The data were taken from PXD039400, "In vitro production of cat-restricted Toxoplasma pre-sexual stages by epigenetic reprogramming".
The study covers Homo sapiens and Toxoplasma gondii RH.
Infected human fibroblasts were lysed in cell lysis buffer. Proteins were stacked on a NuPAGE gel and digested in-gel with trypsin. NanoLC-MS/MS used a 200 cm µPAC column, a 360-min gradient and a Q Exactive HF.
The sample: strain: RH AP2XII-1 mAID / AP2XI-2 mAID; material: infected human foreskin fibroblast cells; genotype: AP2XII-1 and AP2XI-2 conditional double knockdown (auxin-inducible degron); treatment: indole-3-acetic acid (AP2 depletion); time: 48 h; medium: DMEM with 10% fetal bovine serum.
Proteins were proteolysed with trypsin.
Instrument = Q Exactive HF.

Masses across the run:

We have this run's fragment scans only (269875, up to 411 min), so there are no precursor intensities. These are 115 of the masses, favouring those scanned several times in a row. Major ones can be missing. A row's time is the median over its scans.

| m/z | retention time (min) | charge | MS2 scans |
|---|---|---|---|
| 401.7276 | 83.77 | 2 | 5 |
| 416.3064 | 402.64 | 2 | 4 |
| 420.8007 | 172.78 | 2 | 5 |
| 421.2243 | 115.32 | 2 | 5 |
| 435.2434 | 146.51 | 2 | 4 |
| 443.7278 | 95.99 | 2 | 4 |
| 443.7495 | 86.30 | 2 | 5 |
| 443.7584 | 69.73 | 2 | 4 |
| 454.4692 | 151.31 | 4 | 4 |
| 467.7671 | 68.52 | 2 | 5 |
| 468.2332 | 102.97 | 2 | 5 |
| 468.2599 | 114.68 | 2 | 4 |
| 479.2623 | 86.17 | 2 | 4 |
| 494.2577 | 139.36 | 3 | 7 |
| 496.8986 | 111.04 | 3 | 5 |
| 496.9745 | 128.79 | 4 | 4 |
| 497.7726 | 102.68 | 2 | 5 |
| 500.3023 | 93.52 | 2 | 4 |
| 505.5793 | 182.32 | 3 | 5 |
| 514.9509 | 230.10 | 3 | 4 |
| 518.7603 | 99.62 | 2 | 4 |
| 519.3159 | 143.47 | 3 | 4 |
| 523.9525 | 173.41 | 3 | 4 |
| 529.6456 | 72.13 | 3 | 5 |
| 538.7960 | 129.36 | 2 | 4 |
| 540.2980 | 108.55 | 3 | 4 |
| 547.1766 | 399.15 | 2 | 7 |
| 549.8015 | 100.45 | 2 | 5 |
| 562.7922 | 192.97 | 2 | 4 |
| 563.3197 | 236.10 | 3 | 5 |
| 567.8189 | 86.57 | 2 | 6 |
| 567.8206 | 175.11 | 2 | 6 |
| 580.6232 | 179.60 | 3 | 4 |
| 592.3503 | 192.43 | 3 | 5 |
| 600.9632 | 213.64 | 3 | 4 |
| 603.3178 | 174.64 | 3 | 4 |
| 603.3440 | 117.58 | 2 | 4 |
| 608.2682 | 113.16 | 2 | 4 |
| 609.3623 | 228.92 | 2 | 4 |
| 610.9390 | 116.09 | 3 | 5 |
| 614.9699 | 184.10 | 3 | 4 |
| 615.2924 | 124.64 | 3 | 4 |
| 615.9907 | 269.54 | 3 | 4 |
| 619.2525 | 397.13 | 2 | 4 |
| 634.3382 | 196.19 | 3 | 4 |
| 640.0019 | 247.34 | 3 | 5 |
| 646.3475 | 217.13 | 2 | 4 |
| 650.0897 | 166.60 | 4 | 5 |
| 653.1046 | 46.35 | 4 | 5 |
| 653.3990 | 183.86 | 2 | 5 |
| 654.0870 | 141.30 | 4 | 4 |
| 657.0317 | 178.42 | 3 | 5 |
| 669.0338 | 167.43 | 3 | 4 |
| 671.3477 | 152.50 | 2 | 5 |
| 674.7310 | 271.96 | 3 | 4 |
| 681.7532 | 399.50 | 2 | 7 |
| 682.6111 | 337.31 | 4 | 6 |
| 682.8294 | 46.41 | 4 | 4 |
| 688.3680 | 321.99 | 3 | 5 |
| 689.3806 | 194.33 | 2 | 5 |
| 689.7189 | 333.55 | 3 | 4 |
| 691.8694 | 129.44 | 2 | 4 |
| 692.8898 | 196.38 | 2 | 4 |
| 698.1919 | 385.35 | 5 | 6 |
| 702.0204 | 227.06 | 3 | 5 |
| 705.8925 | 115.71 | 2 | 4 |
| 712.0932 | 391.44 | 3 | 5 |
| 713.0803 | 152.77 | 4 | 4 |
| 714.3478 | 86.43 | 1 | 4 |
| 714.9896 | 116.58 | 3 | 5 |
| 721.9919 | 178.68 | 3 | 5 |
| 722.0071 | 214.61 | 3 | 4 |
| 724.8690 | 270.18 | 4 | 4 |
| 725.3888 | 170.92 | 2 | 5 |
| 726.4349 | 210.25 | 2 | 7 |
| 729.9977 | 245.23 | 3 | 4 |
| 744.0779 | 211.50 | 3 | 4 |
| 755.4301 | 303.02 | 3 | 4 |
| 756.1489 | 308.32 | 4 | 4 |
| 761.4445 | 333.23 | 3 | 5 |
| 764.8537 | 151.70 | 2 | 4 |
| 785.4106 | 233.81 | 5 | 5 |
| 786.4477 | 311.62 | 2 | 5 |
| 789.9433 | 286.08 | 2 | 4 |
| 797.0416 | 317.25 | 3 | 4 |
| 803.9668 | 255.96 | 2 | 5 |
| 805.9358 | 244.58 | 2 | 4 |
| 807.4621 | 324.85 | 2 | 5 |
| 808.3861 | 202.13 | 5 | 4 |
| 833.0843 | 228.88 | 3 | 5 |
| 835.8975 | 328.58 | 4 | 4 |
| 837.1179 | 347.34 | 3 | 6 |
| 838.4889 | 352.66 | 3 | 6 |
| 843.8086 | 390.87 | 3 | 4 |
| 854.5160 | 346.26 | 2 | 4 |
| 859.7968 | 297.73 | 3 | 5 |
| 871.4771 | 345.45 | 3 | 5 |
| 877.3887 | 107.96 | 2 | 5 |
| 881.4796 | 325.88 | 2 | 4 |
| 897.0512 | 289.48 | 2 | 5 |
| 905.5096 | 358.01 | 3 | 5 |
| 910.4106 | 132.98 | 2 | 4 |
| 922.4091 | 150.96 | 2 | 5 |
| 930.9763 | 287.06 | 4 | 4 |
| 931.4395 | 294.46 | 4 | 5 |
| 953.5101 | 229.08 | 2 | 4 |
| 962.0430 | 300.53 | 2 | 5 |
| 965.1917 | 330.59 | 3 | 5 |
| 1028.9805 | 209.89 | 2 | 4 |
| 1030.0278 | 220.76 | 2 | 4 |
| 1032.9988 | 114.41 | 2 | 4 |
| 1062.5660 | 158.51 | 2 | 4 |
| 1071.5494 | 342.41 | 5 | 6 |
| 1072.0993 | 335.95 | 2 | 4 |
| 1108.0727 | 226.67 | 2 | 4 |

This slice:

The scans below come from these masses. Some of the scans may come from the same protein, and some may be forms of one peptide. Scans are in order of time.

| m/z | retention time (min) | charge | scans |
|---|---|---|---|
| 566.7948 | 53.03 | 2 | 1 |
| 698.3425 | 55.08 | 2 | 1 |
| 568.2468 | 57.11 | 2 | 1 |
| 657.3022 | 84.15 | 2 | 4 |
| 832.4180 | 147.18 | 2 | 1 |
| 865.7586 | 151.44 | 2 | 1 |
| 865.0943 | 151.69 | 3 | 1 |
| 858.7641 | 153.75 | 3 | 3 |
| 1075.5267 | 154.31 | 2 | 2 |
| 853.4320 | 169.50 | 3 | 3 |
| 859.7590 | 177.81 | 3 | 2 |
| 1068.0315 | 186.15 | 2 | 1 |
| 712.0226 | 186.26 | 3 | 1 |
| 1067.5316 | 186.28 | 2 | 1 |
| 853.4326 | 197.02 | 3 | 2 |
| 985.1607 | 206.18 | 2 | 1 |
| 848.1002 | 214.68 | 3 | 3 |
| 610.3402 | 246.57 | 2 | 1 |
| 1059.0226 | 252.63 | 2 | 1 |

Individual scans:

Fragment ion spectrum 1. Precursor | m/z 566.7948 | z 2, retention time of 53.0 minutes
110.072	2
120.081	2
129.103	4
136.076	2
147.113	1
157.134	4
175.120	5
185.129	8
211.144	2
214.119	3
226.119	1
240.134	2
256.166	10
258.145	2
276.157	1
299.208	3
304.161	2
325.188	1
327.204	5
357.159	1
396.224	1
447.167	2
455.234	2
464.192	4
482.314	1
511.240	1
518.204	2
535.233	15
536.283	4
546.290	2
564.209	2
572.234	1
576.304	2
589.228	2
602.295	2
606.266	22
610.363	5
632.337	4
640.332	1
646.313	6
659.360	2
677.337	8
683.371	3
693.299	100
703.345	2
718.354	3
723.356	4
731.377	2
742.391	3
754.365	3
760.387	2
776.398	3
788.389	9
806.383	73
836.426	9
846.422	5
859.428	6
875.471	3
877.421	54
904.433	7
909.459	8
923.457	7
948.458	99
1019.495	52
Candidate peptides:
1. IAAALSAAC(cam)ER: firm
From: L-dopachrome isomerase (BN1205_083780, A0A0F7V470, Toxoplasma gondii)
Annotated peaks:
m/z 157.134: a2
m/z 175.120: y1
m/z 185.129: b2
m/z 214.119: internal-AAA
m/z 256.166: b3
m/z 299.208: a4
m/z 304.161: y2
m/z 327.204: b4
m/z 447.167: y3-NH3
m/z 464.192: y3
m/z 518.204: y4-NH3
m/z 535.233: y4
m/z 606.266: y5
m/z 693.299: y6
m/z 806.383: y7
m/z 877.421: y8
m/z 948.458: y9
m/z 1019.495: y10

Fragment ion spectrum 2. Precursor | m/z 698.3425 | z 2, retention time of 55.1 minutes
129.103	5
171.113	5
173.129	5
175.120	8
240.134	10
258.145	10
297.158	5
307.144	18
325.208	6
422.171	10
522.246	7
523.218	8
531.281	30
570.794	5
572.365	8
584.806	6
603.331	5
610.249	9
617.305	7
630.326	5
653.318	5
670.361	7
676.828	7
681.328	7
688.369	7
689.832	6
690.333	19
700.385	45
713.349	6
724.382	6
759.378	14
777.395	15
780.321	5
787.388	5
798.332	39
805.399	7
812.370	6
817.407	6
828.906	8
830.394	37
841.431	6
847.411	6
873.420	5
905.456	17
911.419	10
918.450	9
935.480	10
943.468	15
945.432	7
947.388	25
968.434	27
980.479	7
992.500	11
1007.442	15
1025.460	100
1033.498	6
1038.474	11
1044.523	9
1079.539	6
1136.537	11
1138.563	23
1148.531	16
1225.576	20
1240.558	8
Candidate peptides:
1. VASIGGITSSTN(deam)C(cam)K: firm
From: L-dopachrome isomerase (BN1205_083780, A0A0F7V470, Toxoplasma gondii)
Annotated peaks:
m/z 129.103: y1-H2O
m/z 171.113: b2
m/z 240.134: b3-H2O
m/z 258.145: b3
m/z 307.144: y2
m/z 422.171: y3
m/z 523.218: y4
m/z 610.249: y5
m/z 689.832: precursor-NH3++
m/z 780.321: y7-H2O
m/z 798.332: y7
m/z 911.419: y8
m/z 968.434: y9
m/z 1007.442: y10-H2O
m/z 1025.460: y10
m/z 1225.576: y12

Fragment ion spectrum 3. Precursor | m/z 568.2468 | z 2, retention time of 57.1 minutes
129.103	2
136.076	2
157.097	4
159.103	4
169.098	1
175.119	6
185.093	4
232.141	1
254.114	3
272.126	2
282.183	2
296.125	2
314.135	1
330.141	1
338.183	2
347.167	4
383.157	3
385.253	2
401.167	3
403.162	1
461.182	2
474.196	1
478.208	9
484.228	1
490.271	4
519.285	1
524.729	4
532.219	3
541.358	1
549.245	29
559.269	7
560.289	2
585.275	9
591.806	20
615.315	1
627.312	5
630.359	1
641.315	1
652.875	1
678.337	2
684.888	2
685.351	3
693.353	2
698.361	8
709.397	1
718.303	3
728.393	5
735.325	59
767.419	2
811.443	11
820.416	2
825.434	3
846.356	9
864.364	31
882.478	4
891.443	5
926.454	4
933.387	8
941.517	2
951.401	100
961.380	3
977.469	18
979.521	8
Candidate peptides:
1. SPSEWAMGDR: firm
From: L-dopachrome isomerase (BN1205_083780, A0A0F7V470, Toxoplasma gondii)
Annotated peaks:
m/z 157.097: a2
m/z 175.119: y1
m/z 185.093: b2
m/z 254.114: b3-H2O
m/z 272.126: b3
m/z 296.125: internal-PSE-H2O
m/z 314.135: internal-PSE
m/z 330.141: y3-NH3
m/z 347.167: y3
m/z 383.157: b4-H2O
m/z 401.167: b4
m/z 403.162: internal-SEW
m/z 461.182: y4-NH3
m/z 474.196: internal-SEWA
m/z 478.208: y4
m/z 524.729: y9++
m/z 532.219: y5-NH3
m/z 549.245: y5
m/z 718.303: y6-NH3
m/z 735.325: y6
m/z 864.364: y7
m/z 933.387: y8-H2O
m/z 951.401: y8
m/z 961.380: b9
Likely co-fragmented peptide: GVPALITHDGR, charge 2, m/z 568.32; its peaks: y2 232.141, y4 484.228, y5 585.275, y6 698.361, y7 811.443, y8 882.478

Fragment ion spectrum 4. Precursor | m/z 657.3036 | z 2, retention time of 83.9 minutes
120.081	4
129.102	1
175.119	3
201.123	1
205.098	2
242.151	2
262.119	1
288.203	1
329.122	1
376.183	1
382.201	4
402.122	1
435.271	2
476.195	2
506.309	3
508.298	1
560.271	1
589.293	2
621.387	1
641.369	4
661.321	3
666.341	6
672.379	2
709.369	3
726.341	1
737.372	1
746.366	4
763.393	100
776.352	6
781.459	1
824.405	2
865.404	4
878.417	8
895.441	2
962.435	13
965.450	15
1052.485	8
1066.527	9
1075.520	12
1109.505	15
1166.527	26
Candidate peptides:
1. FGGSSDPC(cam)AFIR: firm
From: L-dopachrome isomerase (BN1205_083780, A0A0F7V470, Toxoplasma gondii)
Annotated peaks:
m/z 120.081: F immonium
m/z 175.119: y1
m/z 205.098: b2
m/z 262.119: b3
m/z 288.203: y2
m/z 382.201: y6++
m/z 435.271: y3
m/z 476.195: internal-PC(cam)AF
m/z 506.309: y4
m/z 666.341: y5
m/z 746.366: y6-NH3
m/z 763.393: y6
m/z 878.417: y7
m/z 965.450: y8
m/z 1052.485: y9
m/z 1109.505: y10
m/z 1166.527: y11

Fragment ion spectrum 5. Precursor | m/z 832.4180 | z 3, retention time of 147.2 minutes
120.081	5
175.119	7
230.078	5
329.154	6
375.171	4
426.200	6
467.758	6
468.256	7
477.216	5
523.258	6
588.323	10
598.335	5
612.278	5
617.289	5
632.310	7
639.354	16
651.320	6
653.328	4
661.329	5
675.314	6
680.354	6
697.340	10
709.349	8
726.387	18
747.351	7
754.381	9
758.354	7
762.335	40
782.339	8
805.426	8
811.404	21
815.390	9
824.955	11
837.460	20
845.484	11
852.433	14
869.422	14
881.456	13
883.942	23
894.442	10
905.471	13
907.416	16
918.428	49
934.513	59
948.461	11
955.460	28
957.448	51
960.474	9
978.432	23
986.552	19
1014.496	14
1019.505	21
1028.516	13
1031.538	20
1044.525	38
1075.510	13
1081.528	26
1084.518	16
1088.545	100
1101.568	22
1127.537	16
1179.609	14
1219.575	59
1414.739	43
Candidate peptides: none found

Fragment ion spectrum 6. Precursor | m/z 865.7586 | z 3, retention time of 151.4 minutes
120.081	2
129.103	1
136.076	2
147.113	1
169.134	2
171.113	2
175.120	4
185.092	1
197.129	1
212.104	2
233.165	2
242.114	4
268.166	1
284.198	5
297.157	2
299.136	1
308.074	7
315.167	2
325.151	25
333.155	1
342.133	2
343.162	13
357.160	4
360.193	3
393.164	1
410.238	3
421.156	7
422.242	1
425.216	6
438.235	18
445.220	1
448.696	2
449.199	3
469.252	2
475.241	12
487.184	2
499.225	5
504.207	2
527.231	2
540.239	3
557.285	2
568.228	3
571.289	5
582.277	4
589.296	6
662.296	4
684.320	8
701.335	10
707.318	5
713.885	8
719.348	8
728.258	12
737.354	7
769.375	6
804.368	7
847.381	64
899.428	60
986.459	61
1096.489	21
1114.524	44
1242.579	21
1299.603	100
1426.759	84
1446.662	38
Candidate peptides:
1. C(cam)M(ox)IFC(cam)PVAATPAQQDALLKDAEK with an M+2 precursor: fair
From: L-dopachrome isomerase (BN1205_083780, A0A0F7V470, Toxoplasma gondii), if the peptide is right
Annotated peaks:
m/z 120.081: F immonium
m/z 129.103: y1-H2O
m/z 147.113: y1
m/z 308.074: b2
m/z 357.160: b3-CH4SO
m/z 393.164: a3
m/z 421.156: b3
m/z 568.228: b4
m/z 713.885: y13++
m/z 728.258: b5
m/z 1426.759: y13

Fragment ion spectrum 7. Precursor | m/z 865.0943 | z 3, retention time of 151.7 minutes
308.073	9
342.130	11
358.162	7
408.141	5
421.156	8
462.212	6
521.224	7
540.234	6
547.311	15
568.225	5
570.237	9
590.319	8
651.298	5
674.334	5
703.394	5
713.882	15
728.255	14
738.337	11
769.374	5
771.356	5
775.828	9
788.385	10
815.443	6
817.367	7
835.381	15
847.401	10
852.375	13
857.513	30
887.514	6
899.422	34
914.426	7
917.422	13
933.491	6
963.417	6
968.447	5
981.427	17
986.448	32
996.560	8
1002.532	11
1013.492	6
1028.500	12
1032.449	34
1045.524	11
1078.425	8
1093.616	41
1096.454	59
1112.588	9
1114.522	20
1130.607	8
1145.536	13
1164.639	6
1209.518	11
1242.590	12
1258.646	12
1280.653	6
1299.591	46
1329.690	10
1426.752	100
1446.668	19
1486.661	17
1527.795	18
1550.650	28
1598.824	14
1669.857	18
Candidate peptides:
1. C(cam)M(ox)IFC(cam)PVAATPAQQDALLKDAEK: good
From: L-dopachrome isomerase (BN1205_083780, A0A0F7V470, Toxoplasma gondii)
Annotated peaks:
m/z 308.073: b2
m/z 421.156: b3
m/z 462.212: y4
m/z 568.225: b4
m/z 590.319: y5
m/z 703.394: y6
m/z 713.882: y13++
m/z 728.255: b5
m/z 887.514: y8
m/z 933.491: y18++
m/z 1002.532: y9
m/z 1112.588: y10-H2O
m/z 1130.607: y10
m/z 1258.646: y11
m/z 1329.690: y12
m/z 1426.752: y13
m/z 1527.795: y14
m/z 1598.824: y15
m/z 1669.857: y16

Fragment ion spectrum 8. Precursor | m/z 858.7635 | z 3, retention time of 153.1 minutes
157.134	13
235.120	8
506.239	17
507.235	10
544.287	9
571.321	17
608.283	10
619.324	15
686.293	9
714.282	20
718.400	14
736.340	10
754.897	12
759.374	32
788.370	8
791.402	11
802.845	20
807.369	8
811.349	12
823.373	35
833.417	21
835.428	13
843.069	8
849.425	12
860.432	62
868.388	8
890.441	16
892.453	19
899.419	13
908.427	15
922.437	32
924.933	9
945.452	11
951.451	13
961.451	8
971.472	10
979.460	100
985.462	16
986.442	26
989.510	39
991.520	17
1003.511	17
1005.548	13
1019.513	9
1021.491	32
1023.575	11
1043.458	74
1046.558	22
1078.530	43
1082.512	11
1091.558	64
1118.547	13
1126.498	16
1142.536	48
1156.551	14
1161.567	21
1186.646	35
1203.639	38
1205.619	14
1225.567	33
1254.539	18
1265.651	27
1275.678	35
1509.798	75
Candidate peptides:
1. AVADALGKPLSYVM(ox)VGYSQTGQM(ox)R: good
From: L-dopachrome isomerase (BN1205_083780, A0A0F7V470, Toxoplasma gondii)
Annotated peaks:
m/z 507.235: y4
m/z 544.287: y5-CH4SO
m/z 608.283: y5
m/z 736.340: y6
m/z 759.374: y7-CH4SO
m/z 811.349: y14-NH3++
m/z 823.373: y7
m/z 922.437: y8-CH4SO
m/z 924.933: y16++
m/z 979.460: y9-CH4SO
m/z 986.442: y8
m/z 1023.575: b11
m/z 1043.458: y9
m/z 1078.530: y10-CH4SO
m/z 1118.547: b22-NH3++
m/z 1142.536: y10
m/z 1186.646: b12
m/z 1225.567: y11-CH4SO
Likely co-fragmented peptide: AIGDAGFEHPSEVQHETIPHAITGVDVLC(cam)QAK, charge 4, m/z 857.43; its peaks: y4 506.239, y5 619.324, y7 833.417, y9 989.510, y11 1203.639

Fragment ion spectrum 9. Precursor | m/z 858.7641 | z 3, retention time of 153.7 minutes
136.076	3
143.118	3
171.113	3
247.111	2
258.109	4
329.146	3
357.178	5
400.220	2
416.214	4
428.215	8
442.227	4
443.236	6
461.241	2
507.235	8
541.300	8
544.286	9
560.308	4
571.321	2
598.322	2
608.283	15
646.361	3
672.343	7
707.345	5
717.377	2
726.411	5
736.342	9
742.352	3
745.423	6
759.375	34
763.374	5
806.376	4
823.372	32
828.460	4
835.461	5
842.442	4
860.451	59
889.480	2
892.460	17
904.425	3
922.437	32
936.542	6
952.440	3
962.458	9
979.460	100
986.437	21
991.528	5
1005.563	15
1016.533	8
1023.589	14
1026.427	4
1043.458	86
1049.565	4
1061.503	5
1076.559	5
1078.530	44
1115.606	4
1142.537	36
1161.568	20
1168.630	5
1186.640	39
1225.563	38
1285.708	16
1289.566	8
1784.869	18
Same precursor as scan 8. The peaks in common include scan 8's b12, y4, y5, y6, y7, y8, y9 and y10.
Candidate peptides:
1. AVADALGKPLSYVM(ox)VGYSQTGQM(ox)R: firm
From: L-dopachrome isomerase (BN1205_083780, A0A0F7V470, Toxoplasma gondii)
Annotated peaks:
m/z 136.076: Y immonium
m/z 143.118: a2
m/z 171.113: b2
m/z 247.111: internal-VM(ox)
m/z 258.109: internal-ADA
m/z 357.178: b4
m/z 400.220: a5
m/z 428.215: b5
m/z 443.236: y4-CH4SO
m/z 461.241: internal-PLSY
m/z 507.235: y4
m/z 541.300: b6
m/z 544.286: y5-CH4SO
m/z 560.308: internal-PLSYV
m/z 598.322: b7
m/z 608.283: y5
m/z 672.343: y6-CH4SO
m/z 707.345: internal-PLSYVM(ox)
m/z 726.411: b8
m/z 736.342: y6
m/z 759.375: y7-CH4SO
m/z 823.372: y7
m/z 922.437: y8-CH4SO
m/z 936.542: b10
m/z 979.460: y9-CH4SO
m/z 986.437: y8
m/z 1005.563: b11-H2O
m/z 1023.589: b11
m/z 1026.427: y9-NH3
m/z 1043.458: y9
m/z 1078.530: y10-CH4SO
m/z 1142.537: y10
m/z 1168.630: b12-H2O
m/z 1186.640: b12
m/z 1225.563: y11-CH4SO
m/z 1285.708: b13
m/z 1289.566: y11
m/z 1784.869: y16-CH4SO

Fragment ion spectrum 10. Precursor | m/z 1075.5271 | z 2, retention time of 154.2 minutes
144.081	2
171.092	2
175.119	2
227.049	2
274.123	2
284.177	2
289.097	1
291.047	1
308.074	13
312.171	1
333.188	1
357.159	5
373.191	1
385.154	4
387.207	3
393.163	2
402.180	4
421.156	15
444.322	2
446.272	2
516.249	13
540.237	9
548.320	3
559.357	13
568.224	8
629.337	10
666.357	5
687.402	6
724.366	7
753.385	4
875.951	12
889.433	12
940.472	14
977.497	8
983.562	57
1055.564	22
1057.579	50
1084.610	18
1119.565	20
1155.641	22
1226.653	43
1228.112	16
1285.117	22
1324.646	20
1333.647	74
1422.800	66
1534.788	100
Compared with scan 7, the neutral mass is about 443.22 Da lighter. The peaks in common include scan 7's b2, b3 and b4. Moved by the same mass: scan 7's y10 to 687.402 (y6 here), y16 to 1226.653 (y12 here).
Candidate peptides:
1. C(cam)M(ox)IFC(cam)PVAATPAQQDALLK: firm
From: L-dopachrome isomerase (BN1205_083780, A0A0F7V470, Toxoplasma gondii)
Annotated peaks:
m/z 308.074: b2
m/z 357.159: b3-CH4SO
m/z 393.163: a3
m/z 421.156: b3
m/z 444.322: y4
m/z 568.224: b4
m/z 687.402: y6
m/z 983.562: y9
m/z 1084.610: y10
m/z 1155.641: y11
m/z 1226.653: y12
m/z 1422.800: y14

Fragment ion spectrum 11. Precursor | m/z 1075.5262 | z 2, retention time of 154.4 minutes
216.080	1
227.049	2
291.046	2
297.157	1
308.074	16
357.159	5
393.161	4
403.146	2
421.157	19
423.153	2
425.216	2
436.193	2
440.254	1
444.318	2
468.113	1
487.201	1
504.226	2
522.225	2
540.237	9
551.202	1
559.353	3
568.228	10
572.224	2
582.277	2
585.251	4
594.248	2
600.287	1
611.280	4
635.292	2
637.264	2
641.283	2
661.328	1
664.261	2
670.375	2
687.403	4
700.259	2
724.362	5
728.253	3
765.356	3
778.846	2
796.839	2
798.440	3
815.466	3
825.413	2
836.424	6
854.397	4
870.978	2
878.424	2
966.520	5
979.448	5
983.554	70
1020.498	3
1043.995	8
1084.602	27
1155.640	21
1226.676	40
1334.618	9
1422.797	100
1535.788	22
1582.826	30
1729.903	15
The same precursor as scan 10 and at about the same time. Recurring here: that scan's b4, y4, y6, y9, y10, y11, y12 and y14.
Candidate peptides:
1. C(cam)M(ox)IFC(cam)PVAATPAQQDALLK: firm
From: L-dopachrome isomerase (BN1205_083780, A0A0F7V470, Toxoplasma gondii)
Annotated peaks:
m/z 297.157: internal-PAQ
m/z 308.074: b2
m/z 357.159: b3-CH4SO
m/z 393.161: a3
m/z 403.146: b3-H2O
m/z 421.157: b3
m/z 425.216: internal-PAQQ
m/z 440.254: internal-PVAAT
m/z 444.318: y4
m/z 504.226: b4-CH4SO
m/z 568.228: b4
m/z 611.280: internal-PAQQDA
m/z 664.261: b5-CH4SO
m/z 670.375: y6-NH3
m/z 687.403: y6
m/z 700.259: a5
m/z 728.253: b5
m/z 798.440: y7-NH3
m/z 815.466: y7
m/z 966.520: y9-NH3
m/z 983.554: y9
m/z 1084.602: y10
m/z 1155.640: y11
m/z 1226.676: y12
m/z 1422.797: y14
m/z 1582.826: y15
m/z 1729.903: y16

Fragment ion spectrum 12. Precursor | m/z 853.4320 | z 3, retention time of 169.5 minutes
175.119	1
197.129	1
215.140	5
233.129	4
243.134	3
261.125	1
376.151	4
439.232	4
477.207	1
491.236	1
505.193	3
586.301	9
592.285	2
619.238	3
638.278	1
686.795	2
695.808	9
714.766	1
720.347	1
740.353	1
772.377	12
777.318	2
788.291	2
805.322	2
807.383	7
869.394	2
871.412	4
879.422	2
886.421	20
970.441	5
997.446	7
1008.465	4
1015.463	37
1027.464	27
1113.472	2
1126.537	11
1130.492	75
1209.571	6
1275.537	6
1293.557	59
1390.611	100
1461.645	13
Against scan 8, the neutral mass is about 15.99 Da lighter. Moved by the same mass: that scan's y4 to 491.236, y5 to 592.285, y6 to 720.347, y7 to 807.383, y8 to 970.441.
Candidate peptides:
1. AVADALGKPLSYVM(ox)VGYSQTGQMR: good
From: L-dopachrome isomerase (BN1205_083780, A0A0F7V470, Toxoplasma gondii)
Annotated peaks:
m/z 175.119: y1
m/z 477.207: y8-NH3++
m/z 491.236: y4
m/z 592.285: y5
m/z 720.347: y6
m/z 807.383: y7
m/z 970.441: y8
m/z 1027.464: y9
m/z 1126.537: y10
m/z 1209.571: y11-CH4SO
Likely co-fragmented peptide: ELAPYDENWFYTR, charge 2, m/z 852.39; its peaks: b2 243.134, y3 439.232, y4 586.301, y5 772.377, y6 886.421, y7 1015.463, y8 1130.492, y9 1293.557, y10 1390.611, y11 1461.645

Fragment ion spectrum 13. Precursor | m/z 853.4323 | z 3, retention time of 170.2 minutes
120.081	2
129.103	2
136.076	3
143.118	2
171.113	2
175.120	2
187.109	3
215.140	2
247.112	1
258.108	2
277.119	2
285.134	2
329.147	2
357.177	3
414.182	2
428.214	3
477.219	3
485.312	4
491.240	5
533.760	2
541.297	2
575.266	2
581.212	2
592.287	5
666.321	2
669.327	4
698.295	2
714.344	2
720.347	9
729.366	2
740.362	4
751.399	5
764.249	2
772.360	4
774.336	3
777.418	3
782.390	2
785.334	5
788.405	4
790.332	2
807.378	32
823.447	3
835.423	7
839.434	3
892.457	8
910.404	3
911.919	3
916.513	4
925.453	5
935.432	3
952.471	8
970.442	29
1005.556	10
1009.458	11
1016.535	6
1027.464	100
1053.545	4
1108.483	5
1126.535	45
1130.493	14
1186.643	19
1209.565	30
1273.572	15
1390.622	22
The same precursor as scan 12. Recurring here: scan 12's y1, y4, y5, y6, y7, y8, y9 and y10.
Candidate peptides:
1. AVADALGKPLSYVM(ox)VGYSQTGQMR: firm
From: L-dopachrome isomerase (BN1205_083780, A0A0F7V470, Toxoplasma gondii)
Annotated peaks:
m/z 136.076: Y immonium
m/z 143.118: a2
m/z 171.113: b2
m/z 175.120: y1
m/z 247.112: internal-VM(ox)
m/z 258.108: internal-ADA
m/z 357.177: b4
m/z 428.214: b5
m/z 491.240: y4
m/z 541.297: b6
m/z 575.266: y5-NH3
m/z 592.287: y5
m/z 720.347: y6
m/z 807.378: y7
m/z 970.442: y8
m/z 1009.458: y9-H2O
m/z 1027.464: y9
m/z 1126.535: y10
m/z 1186.643: b12
m/z 1209.565: y11-CH4SO
m/z 1273.572: y11

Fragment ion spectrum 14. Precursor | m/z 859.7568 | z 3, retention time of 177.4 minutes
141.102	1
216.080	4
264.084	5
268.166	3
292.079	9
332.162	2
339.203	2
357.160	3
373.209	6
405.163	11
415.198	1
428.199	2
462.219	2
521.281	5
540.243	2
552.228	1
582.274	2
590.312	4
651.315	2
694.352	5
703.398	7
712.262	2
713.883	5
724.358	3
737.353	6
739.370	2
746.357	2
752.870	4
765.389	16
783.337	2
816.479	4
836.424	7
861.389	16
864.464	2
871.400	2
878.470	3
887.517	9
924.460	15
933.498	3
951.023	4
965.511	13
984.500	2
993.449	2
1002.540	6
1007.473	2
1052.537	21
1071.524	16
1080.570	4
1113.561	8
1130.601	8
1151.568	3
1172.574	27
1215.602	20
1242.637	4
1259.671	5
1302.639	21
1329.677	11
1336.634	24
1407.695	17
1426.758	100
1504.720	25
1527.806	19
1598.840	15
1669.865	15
Against scan 7, the neutral mass is about 16.01 Da lighter. Shared peaks include that scan's y10, y12, y13, y13++, y14, y15, y16 and y18++.
Candidate peptides:
1. C(cam)MIFC(cam)PVAATPAQQDALLKDAEK: firm
From: L-dopachrome isomerase (BN1205_083780, A0A0F7V470, Toxoplasma gondii)
Annotated peaks:
m/z 264.084: a2
m/z 268.166: internal-PVA
m/z 292.079: b2
m/z 339.203: internal-PVAA
m/z 357.160: internal-C(cam)PV
m/z 405.163: b3
m/z 428.199: internal-C(cam)PVA
m/z 462.219: y4
m/z 540.243: internal-PAQQD
m/z 552.228: b4
m/z 590.312: y5
m/z 703.398: y6
m/z 712.262: b5
m/z 713.883: y13++
m/z 816.479: y7
m/z 887.517: y8
m/z 933.498: y18++
m/z 1002.540: y9
m/z 1113.561: y10-NH3
m/z 1130.601: y10
m/z 1151.568: b21++
m/z 1329.677: y12
m/z 1426.758: y13
m/z 1527.806: y14
m/z 1598.840: y15
m/z 1669.865: y16

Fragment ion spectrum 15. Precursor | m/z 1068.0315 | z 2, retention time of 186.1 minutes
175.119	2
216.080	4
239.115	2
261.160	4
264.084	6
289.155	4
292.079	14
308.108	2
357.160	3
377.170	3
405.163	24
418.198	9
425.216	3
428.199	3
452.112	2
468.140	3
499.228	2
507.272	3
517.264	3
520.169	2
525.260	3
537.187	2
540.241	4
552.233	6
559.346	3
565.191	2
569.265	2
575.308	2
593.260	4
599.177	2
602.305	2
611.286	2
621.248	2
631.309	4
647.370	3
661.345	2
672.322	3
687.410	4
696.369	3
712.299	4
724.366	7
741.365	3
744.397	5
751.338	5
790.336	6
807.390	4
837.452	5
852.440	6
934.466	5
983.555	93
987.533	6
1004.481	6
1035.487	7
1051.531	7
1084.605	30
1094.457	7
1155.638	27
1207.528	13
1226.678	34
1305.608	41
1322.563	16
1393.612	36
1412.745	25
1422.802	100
Candidate peptides:
1. C(cam)MIFC(cam)PVAATPAQQDALLK with an M+1 precursor: firm
From: L-dopachrome isomerase (BN1205_083780, A0A0F7V470, Toxoplasma gondii)
Annotated peaks:
m/z 261.160: internal-IF
m/z 264.084: a2
m/z 292.079: b2
m/z 308.108: internal-FC(cam)
m/z 357.160: internal-C(cam)PV
m/z 377.170: a3
m/z 405.163: b3
m/z 425.216: internal-PAQQ
m/z 428.199: internal-C(cam)PVA
m/z 540.241: internal-PAQQD
m/z 552.233: b4
m/z 559.346: y5
m/z 687.410: y6
m/z 983.555: y9
m/z 1084.605: y10
m/z 1155.638: y11
m/z 1226.678: y12
m/z 1422.802: y14

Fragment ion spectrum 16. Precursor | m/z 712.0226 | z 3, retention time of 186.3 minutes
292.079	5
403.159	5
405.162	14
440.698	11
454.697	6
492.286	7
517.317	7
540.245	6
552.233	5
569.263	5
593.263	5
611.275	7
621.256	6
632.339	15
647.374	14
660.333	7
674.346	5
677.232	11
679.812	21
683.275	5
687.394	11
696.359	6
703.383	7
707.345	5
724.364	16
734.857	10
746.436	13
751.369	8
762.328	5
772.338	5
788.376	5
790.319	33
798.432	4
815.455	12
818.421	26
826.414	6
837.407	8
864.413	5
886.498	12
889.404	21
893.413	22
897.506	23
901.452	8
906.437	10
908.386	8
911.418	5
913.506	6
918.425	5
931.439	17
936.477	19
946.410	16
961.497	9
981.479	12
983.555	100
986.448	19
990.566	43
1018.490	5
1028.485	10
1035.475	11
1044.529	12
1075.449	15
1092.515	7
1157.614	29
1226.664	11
Against scan 11, this peptide measures about 15.99 Da lighter. Recurring here: scan 11's y6, y7, y9 and y12. Shifted by that mass: scan 11's b2 to 292.079, b3 to 405.162, b4 to 552.233.
Candidate peptides:
1. C(cam)MIFC(cam)PVAATPAQQDALLK: good
From: L-dopachrome isomerase (BN1205_083780, A0A0F7V470, Toxoplasma gondii)
Annotated peaks:
m/z 292.079: b2
m/z 405.162: b3
m/z 492.286: y9++
m/z 540.245: internal-PAQQD
m/z 552.233: b4
m/z 611.275: internal-PAQQDA
m/z 687.394: y6
m/z 703.383: y14-NH3++
m/z 798.432: y7-NH3
m/z 815.455: y7
m/z 886.498: y8
m/z 908.386: b7
m/z 983.555: y9
m/z 1226.664: y12
Likely co-fragmented peptide: THYC(cam)DLVGEAPFVALTSQK, charge 3, m/z 712.69; its peaks: y6 647.374, b5 677.232, y7 746.436, b6 790.319, b8 946.410, y9 990.566, b9 1075.449

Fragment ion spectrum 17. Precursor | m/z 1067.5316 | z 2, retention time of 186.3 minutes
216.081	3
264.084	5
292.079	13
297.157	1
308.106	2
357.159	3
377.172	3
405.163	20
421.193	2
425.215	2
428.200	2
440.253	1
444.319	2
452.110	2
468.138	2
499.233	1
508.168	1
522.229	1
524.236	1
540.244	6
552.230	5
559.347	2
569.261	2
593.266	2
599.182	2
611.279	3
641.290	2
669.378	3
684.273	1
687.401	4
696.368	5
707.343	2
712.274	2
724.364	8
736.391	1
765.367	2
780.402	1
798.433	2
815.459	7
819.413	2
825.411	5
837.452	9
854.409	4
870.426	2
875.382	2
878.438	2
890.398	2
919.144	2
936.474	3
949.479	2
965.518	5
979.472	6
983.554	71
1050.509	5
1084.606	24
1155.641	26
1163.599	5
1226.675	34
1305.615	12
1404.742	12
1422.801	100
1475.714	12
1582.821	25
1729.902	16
Same neutral mass as scan 16, in a different charge state and at about the same time. Shared peaks include that scan's b2, b3, b4, y6, y7, y9 and y12.
Candidate peptides:
1. C(cam)MIFC(cam)PVAATPAQQDALLK: firm
From: L-dopachrome isomerase (BN1205_083780, A0A0F7V470, Toxoplasma gondii)
Annotated peaks:
m/z 264.084: a2
m/z 292.079: b2
m/z 297.157: internal-PAQ
m/z 308.106: internal-FC(cam)
m/z 357.159: internal-C(cam)PV
m/z 377.172: a3
m/z 405.163: b3
m/z 421.193: internal-IFC(cam)
m/z 425.215: internal-PAQQ
m/z 428.200: internal-C(cam)PVA
m/z 440.253: internal-PVAAT
m/z 444.319: y4
m/z 524.236: a4
m/z 540.244: internal-PAQQD
m/z 552.230: b4
m/z 559.347: y5
m/z 611.279: internal-PAQQDA
m/z 687.401: y6
m/z 798.433: y7-NH3
m/z 815.459: y7
m/z 983.554: y9
m/z 1084.606: y10
m/z 1155.641: y11
m/z 1226.675: y12
m/z 1422.801: y14
m/z 1582.821: y15
m/z 1729.902: y16

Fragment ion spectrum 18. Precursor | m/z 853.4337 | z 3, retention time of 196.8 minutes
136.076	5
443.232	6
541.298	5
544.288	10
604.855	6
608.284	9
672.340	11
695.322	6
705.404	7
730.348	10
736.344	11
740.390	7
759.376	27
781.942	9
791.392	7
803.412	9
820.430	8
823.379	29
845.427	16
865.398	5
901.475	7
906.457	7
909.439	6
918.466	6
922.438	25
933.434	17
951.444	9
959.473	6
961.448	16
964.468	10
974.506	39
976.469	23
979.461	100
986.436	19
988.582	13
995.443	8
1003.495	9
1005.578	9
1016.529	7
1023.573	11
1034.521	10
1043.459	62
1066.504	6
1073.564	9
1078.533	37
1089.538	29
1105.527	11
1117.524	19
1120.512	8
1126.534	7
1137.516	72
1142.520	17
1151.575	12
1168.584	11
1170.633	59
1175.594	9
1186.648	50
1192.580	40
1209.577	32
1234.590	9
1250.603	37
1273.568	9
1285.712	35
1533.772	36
The same precursor as scan 13, but 27 min later. A modification may sit on another residue here, which would move the fragments between the two sites. Shared peaks include scan 13's b6, b12 and y11.
Candidate peptides:
1. AVADALGKPLSYVMVGYSQTGQM(ox)R: good
From: L-dopachrome isomerase (BN1205_083780, A0A0F7V470, Toxoplasma gondii)
Annotated peaks:
m/z 136.076: Y immonium
m/z 541.298: b6
m/z 544.288: y5-CH4SO
m/z 608.284: y5
m/z 672.340: y6-CH4SO
m/z 736.344: y6
m/z 759.376: y7-CH4SO
m/z 823.379: y7
m/z 922.438: y8-CH4SO
m/z 979.461: y9-CH4SO
m/z 986.436: y8
m/z 1005.578: b11-H2O
m/z 1023.573: b11
m/z 1043.459: y9
m/z 1078.533: y10-CH4SO
m/z 1142.520: y10
m/z 1186.648: b12
m/z 1192.580: b23++
m/z 1209.577: y11-CH4SO
m/z 1273.568: y11
m/z 1285.712: b13

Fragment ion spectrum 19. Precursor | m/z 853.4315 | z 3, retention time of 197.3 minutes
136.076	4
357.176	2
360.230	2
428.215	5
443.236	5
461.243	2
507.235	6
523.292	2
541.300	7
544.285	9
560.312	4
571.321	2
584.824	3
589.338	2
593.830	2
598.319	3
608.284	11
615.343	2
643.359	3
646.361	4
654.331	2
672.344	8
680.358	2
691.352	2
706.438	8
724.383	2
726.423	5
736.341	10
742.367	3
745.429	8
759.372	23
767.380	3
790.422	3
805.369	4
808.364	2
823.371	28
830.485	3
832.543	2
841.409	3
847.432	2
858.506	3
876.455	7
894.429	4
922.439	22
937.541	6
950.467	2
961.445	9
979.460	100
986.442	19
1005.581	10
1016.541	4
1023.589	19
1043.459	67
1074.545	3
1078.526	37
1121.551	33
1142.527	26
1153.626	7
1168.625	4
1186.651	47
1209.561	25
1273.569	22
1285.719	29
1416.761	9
Same precursor as scan 13, but 27 min later. A modification may sit on another residue here, which would move the fragments between the two sites. Shared peaks include that scan's b4, b5, b6, b12 and y11.
Candidate peptides:
1. AVADALGKPLSYVMVGYSQTGQM(ox)R: firm
From: L-dopachrome isomerase (BN1205_083780, A0A0F7V470, Toxoplasma gondii)
Annotated peaks:
m/z 136.076: Y immonium
m/z 357.176: b4
m/z 428.215: b5
m/z 443.236: y4-CH4SO
m/z 461.243: internal-PLSY
m/z 507.235: y4
m/z 523.292: b6-H2O
m/z 541.300: b6
m/z 544.285: y5-CH4SO
m/z 560.312: internal-PLSYV
m/z 584.824: b12-H2O++
m/z 593.830: b12++
m/z 598.319: b7
m/z 608.284: y5
m/z 643.359: b13++
m/z 672.344: y6-CH4SO
m/z 691.352: internal-PLSYVM
m/z 726.423: b8
m/z 736.341: y6
m/z 759.372: y7-CH4SO
m/z 805.369: y7-H2O
m/z 823.371: y7
m/z 847.432: precursor-H2O+++
m/z 922.439: y8-CH4SO
m/z 979.460: y9-CH4SO
m/z 986.442: y8
m/z 1005.581: b11-H2O
m/z 1023.589: b11
m/z 1043.459: y9
m/z 1078.526: y10-CH4SO
m/z 1142.527: y10
m/z 1186.651: b12
m/z 1273.569: y11
m/z 1285.719: b13
m/z 1416.761: b14

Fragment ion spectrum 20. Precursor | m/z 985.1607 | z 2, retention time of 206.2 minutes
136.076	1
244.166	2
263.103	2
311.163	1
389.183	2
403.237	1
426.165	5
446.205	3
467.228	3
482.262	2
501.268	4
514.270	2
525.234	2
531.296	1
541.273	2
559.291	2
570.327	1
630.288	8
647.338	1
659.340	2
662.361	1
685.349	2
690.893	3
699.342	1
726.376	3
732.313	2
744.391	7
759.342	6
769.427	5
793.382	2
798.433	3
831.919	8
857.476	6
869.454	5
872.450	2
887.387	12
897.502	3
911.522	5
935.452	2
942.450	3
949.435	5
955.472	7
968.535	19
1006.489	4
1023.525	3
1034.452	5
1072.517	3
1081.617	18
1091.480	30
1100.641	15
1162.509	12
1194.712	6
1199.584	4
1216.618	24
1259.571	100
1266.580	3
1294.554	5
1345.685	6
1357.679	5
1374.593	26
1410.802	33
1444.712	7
Candidate peptides: no confident match
Several fragments fit a peptide of similar m/z: IGILDKEGAALIEQQDPAGFQEYYER, charge 3, m/z 985.16; its peaks: y3 467.228, y4 630.288, y6 887.387, b9 897.502, b10 968.535, y7 1034.452, y8 1091.480, y9 1162.509, b12 1194.712, y10 1259.571, y11 1374.593

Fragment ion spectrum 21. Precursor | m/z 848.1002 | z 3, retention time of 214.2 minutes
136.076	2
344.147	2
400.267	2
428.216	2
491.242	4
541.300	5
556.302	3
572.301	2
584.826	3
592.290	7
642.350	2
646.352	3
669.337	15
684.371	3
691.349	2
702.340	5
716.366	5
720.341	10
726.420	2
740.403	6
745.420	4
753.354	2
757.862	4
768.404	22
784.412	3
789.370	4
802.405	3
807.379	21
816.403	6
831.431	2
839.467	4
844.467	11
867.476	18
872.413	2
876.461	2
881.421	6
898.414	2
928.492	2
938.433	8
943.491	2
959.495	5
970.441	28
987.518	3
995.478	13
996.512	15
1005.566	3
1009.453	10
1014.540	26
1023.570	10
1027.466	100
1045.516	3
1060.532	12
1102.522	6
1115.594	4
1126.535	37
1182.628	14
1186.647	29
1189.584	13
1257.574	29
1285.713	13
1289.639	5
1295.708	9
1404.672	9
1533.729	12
Against scan 19, the neutral mass is about 15.99 Da lighter. The peaks in common include scan 19's b5, b6, b8, b12 and b13. Moved by the same mass: scan 19's y4 to 491.242, y5 to 592.290, y6 to 720.341, y7 to 807.379, y8 to 970.441.
Candidate peptides:
1. AVADALGKPLSYVMVGYSQTGQMR: firm
From: L-dopachrome isomerase (BN1205_083780, A0A0F7V470, Toxoplasma gondii)
Annotated peaks:
m/z 136.076: Y immonium
m/z 428.216: b5
m/z 491.242: y4
m/z 541.300: b6
m/z 584.826: b12-H2O++
m/z 592.290: y5
m/z 691.349: internal-PLSYVM
m/z 702.340: y6-H2O
m/z 720.341: y6
m/z 726.420: b8
m/z 789.370: y7-H2O
m/z 807.379: y7
m/z 970.441: y8
m/z 1005.566: b11-H2O
m/z 1009.453: y9-H2O
m/z 1027.466: y9
m/z 1126.535: y10
m/z 1186.647: b12
m/z 1257.574: y11
m/z 1285.713: b13
Likely co-fragmented peptide: HVVFGEVVEGQDVLDEVEDVETDKSNDRPK, charge 4, m/z 846.66; its peaks: y3 400.267, b6 669.337, y6 716.366, b7 768.404, y7 844.467, b8 867.476, y8 959.495, b9 996.512, y10 1189.584

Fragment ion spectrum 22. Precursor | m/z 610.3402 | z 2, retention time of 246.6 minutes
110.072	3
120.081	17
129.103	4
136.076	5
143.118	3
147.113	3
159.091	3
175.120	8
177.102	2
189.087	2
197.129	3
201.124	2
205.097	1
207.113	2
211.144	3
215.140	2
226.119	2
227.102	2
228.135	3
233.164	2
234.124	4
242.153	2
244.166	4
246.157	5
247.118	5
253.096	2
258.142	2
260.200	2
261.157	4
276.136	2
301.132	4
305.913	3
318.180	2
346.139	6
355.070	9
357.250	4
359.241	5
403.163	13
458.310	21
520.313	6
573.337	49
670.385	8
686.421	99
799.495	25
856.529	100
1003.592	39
Candidate peptides:
1. ESFGLLDVLAR: firm
From: Mediator of RNA polymerase II transcription subunit 7 (BN1205_107740, B6KRB7, Toxoplasma gondii)
Annotated peaks:
m/z 120.081: F immonium
m/z 175.120: y1
m/z 177.102: internal-FG-CO
m/z 189.087: a2
m/z 205.097: internal-FG
m/z 246.157: y2
m/z 318.180: internal-FGL
m/z 346.139: b3-H2O
m/z 359.241: y3
m/z 403.163: b4-H2O
m/z 458.310: y4
m/z 573.337: y5
m/z 686.421: y6
m/z 856.529: y8
m/z 1003.592: y9

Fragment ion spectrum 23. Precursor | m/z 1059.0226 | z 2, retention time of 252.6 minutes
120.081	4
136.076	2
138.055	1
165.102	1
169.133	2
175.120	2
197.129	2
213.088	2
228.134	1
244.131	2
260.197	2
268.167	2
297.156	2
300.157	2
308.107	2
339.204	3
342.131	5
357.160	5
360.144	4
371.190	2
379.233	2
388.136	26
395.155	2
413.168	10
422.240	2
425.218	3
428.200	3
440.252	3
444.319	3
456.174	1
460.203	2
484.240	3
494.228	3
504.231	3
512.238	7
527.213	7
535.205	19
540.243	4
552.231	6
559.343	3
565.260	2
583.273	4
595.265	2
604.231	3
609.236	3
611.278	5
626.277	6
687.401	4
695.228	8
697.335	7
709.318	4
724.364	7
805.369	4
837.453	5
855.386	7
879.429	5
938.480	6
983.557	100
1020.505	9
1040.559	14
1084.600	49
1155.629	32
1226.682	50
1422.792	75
Compared with scan 16, this peptide measures about 17.02 Da lighter. Shared peaks include that scan's y6, y9 and y12. Shifted by that mass: scan 16's b4 to 535.205.
Candidate peptides:
1. C(pyrocam)MIFC(cam)PVAATPAQQDALLK: fair
From: L-dopachrome isomerase (BN1205_083780, A0A0F7V470, Toxoplasma gondii), if the peptide is right
Annotated peaks:
m/z 120.081: F immonium
m/z 169.133: internal-PV-CO
m/z 197.129: internal-PV
m/z 244.131: internal-AAT
m/z 260.197: y2
m/z 268.167: internal-PVA
m/z 297.156: internal-PAQ
m/z 300.157: internal-DAL
m/z 308.107: internal-FC(cam)
m/z 339.204: internal-PVAA
m/z 357.160: internal-C(cam)PV
m/z 360.144: a3
m/z 388.136: b3
m/z 440.252: internal-PVAAT
m/z 444.319: y4
m/z 504.231: internal-FC(cam)PV
m/z 535.205: b4
m/z 540.243: internal-PAQQD
m/z 552.231: internal-MIFC(cam)
m/z 559.343: y5
m/z 611.278: internal-PAQQDA
m/z 687.401: y6
m/z 695.228: b5
m/z 983.557: y9
m/z 1084.600: y10
m/z 1155.629: y11
m/z 1226.682: y12
m/z 1422.792: y14

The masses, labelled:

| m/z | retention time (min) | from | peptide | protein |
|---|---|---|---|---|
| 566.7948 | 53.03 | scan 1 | IAAALSAAC(cam)ER | L-dopachrome isomerase (A0A0F7V470) |
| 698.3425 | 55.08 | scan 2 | VASIGGITSSTN(deam)C(cam)K | L-dopachrome isomerase (A0A0F7V470) |
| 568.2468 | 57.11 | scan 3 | SPSEWAMGDR | L-dopachrome isomerase (A0A0F7V470) |
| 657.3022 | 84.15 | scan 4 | FGGSSDPC(cam)AFIR | L-dopachrome isomerase (A0A0F7V470) |
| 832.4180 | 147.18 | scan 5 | no label | - |
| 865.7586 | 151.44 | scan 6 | C(cam)M(ox)IFC(cam)PVAATPAQQDALLKDAEK with an M+2 precursor (uncertain) | L-dopachrome isomerase (A0A0F7V470), if the peptide is right |
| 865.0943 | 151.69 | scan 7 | C(cam)M(ox)IFC(cam)PVAATPAQQDALLKDAEK | L-dopachrome isomerase (A0A0F7V470) |
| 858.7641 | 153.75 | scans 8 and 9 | AVADALGKPLSYVM(ox)VGYSQTGQM(ox)R | L-dopachrome isomerase (A0A0F7V470) |
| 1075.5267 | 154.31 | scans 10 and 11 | C(cam)M(ox)IFC(cam)PVAATPAQQDALLK | L-dopachrome isomerase (A0A0F7V470) |
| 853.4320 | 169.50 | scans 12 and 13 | AVADALGKPLSYVM(ox)VGYSQTGQMR | L-dopachrome isomerase (A0A0F7V470) |
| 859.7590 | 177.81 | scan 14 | C(cam)MIFC(cam)PVAATPAQQDALLKDAEK | L-dopachrome isomerase (A0A0F7V470) |
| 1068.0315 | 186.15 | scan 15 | C(cam)MIFC(cam)PVAATPAQQDALLK with an M+1 precursor | L-dopachrome isomerase (A0A0F7V470) |
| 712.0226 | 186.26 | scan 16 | C(cam)MIFC(cam)PVAATPAQQDALLK | L-dopachrome isomerase (A0A0F7V470) |
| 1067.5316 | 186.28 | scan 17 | C(cam)MIFC(cam)PVAATPAQQDALLK | L-dopachrome isomerase (A0A0F7V470) |
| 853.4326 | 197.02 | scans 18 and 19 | AVADALGKPLSYVMVGYSQTGQM(ox)R | L-dopachrome isomerase (A0A0F7V470) |
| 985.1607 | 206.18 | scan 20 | no label | - |
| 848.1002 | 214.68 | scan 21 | AVADALGKPLSYVMVGYSQTGQMR | L-dopachrome isomerase (A0A0F7V470) |
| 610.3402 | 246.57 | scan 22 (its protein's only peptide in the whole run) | ESFGLLDVLAR | Mediator of RNA polymerase II transcription subunit 7 (B6KRB7) (rests on one peptide) |
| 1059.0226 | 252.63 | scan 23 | C(pyrocam)MIFC(cam)PVAATPAQQDALLK (uncertain) | L-dopachrome isomerase (A0A0F7V470), if the peptide is right |

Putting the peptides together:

- Scans 1, 2, 3, 4, 7, 8, 9, 10, 11, 12, 13, 14, 15, 16, 17, 18, 19 and 21: 7 peptides of L-dopachrome isomerase (BN1205_083780, A0A0F7V470, Toxoplasma gondii). These scans cover residues 4-87 and 104-113 of its 116 residues. Scans 6 and 23 may belong here too.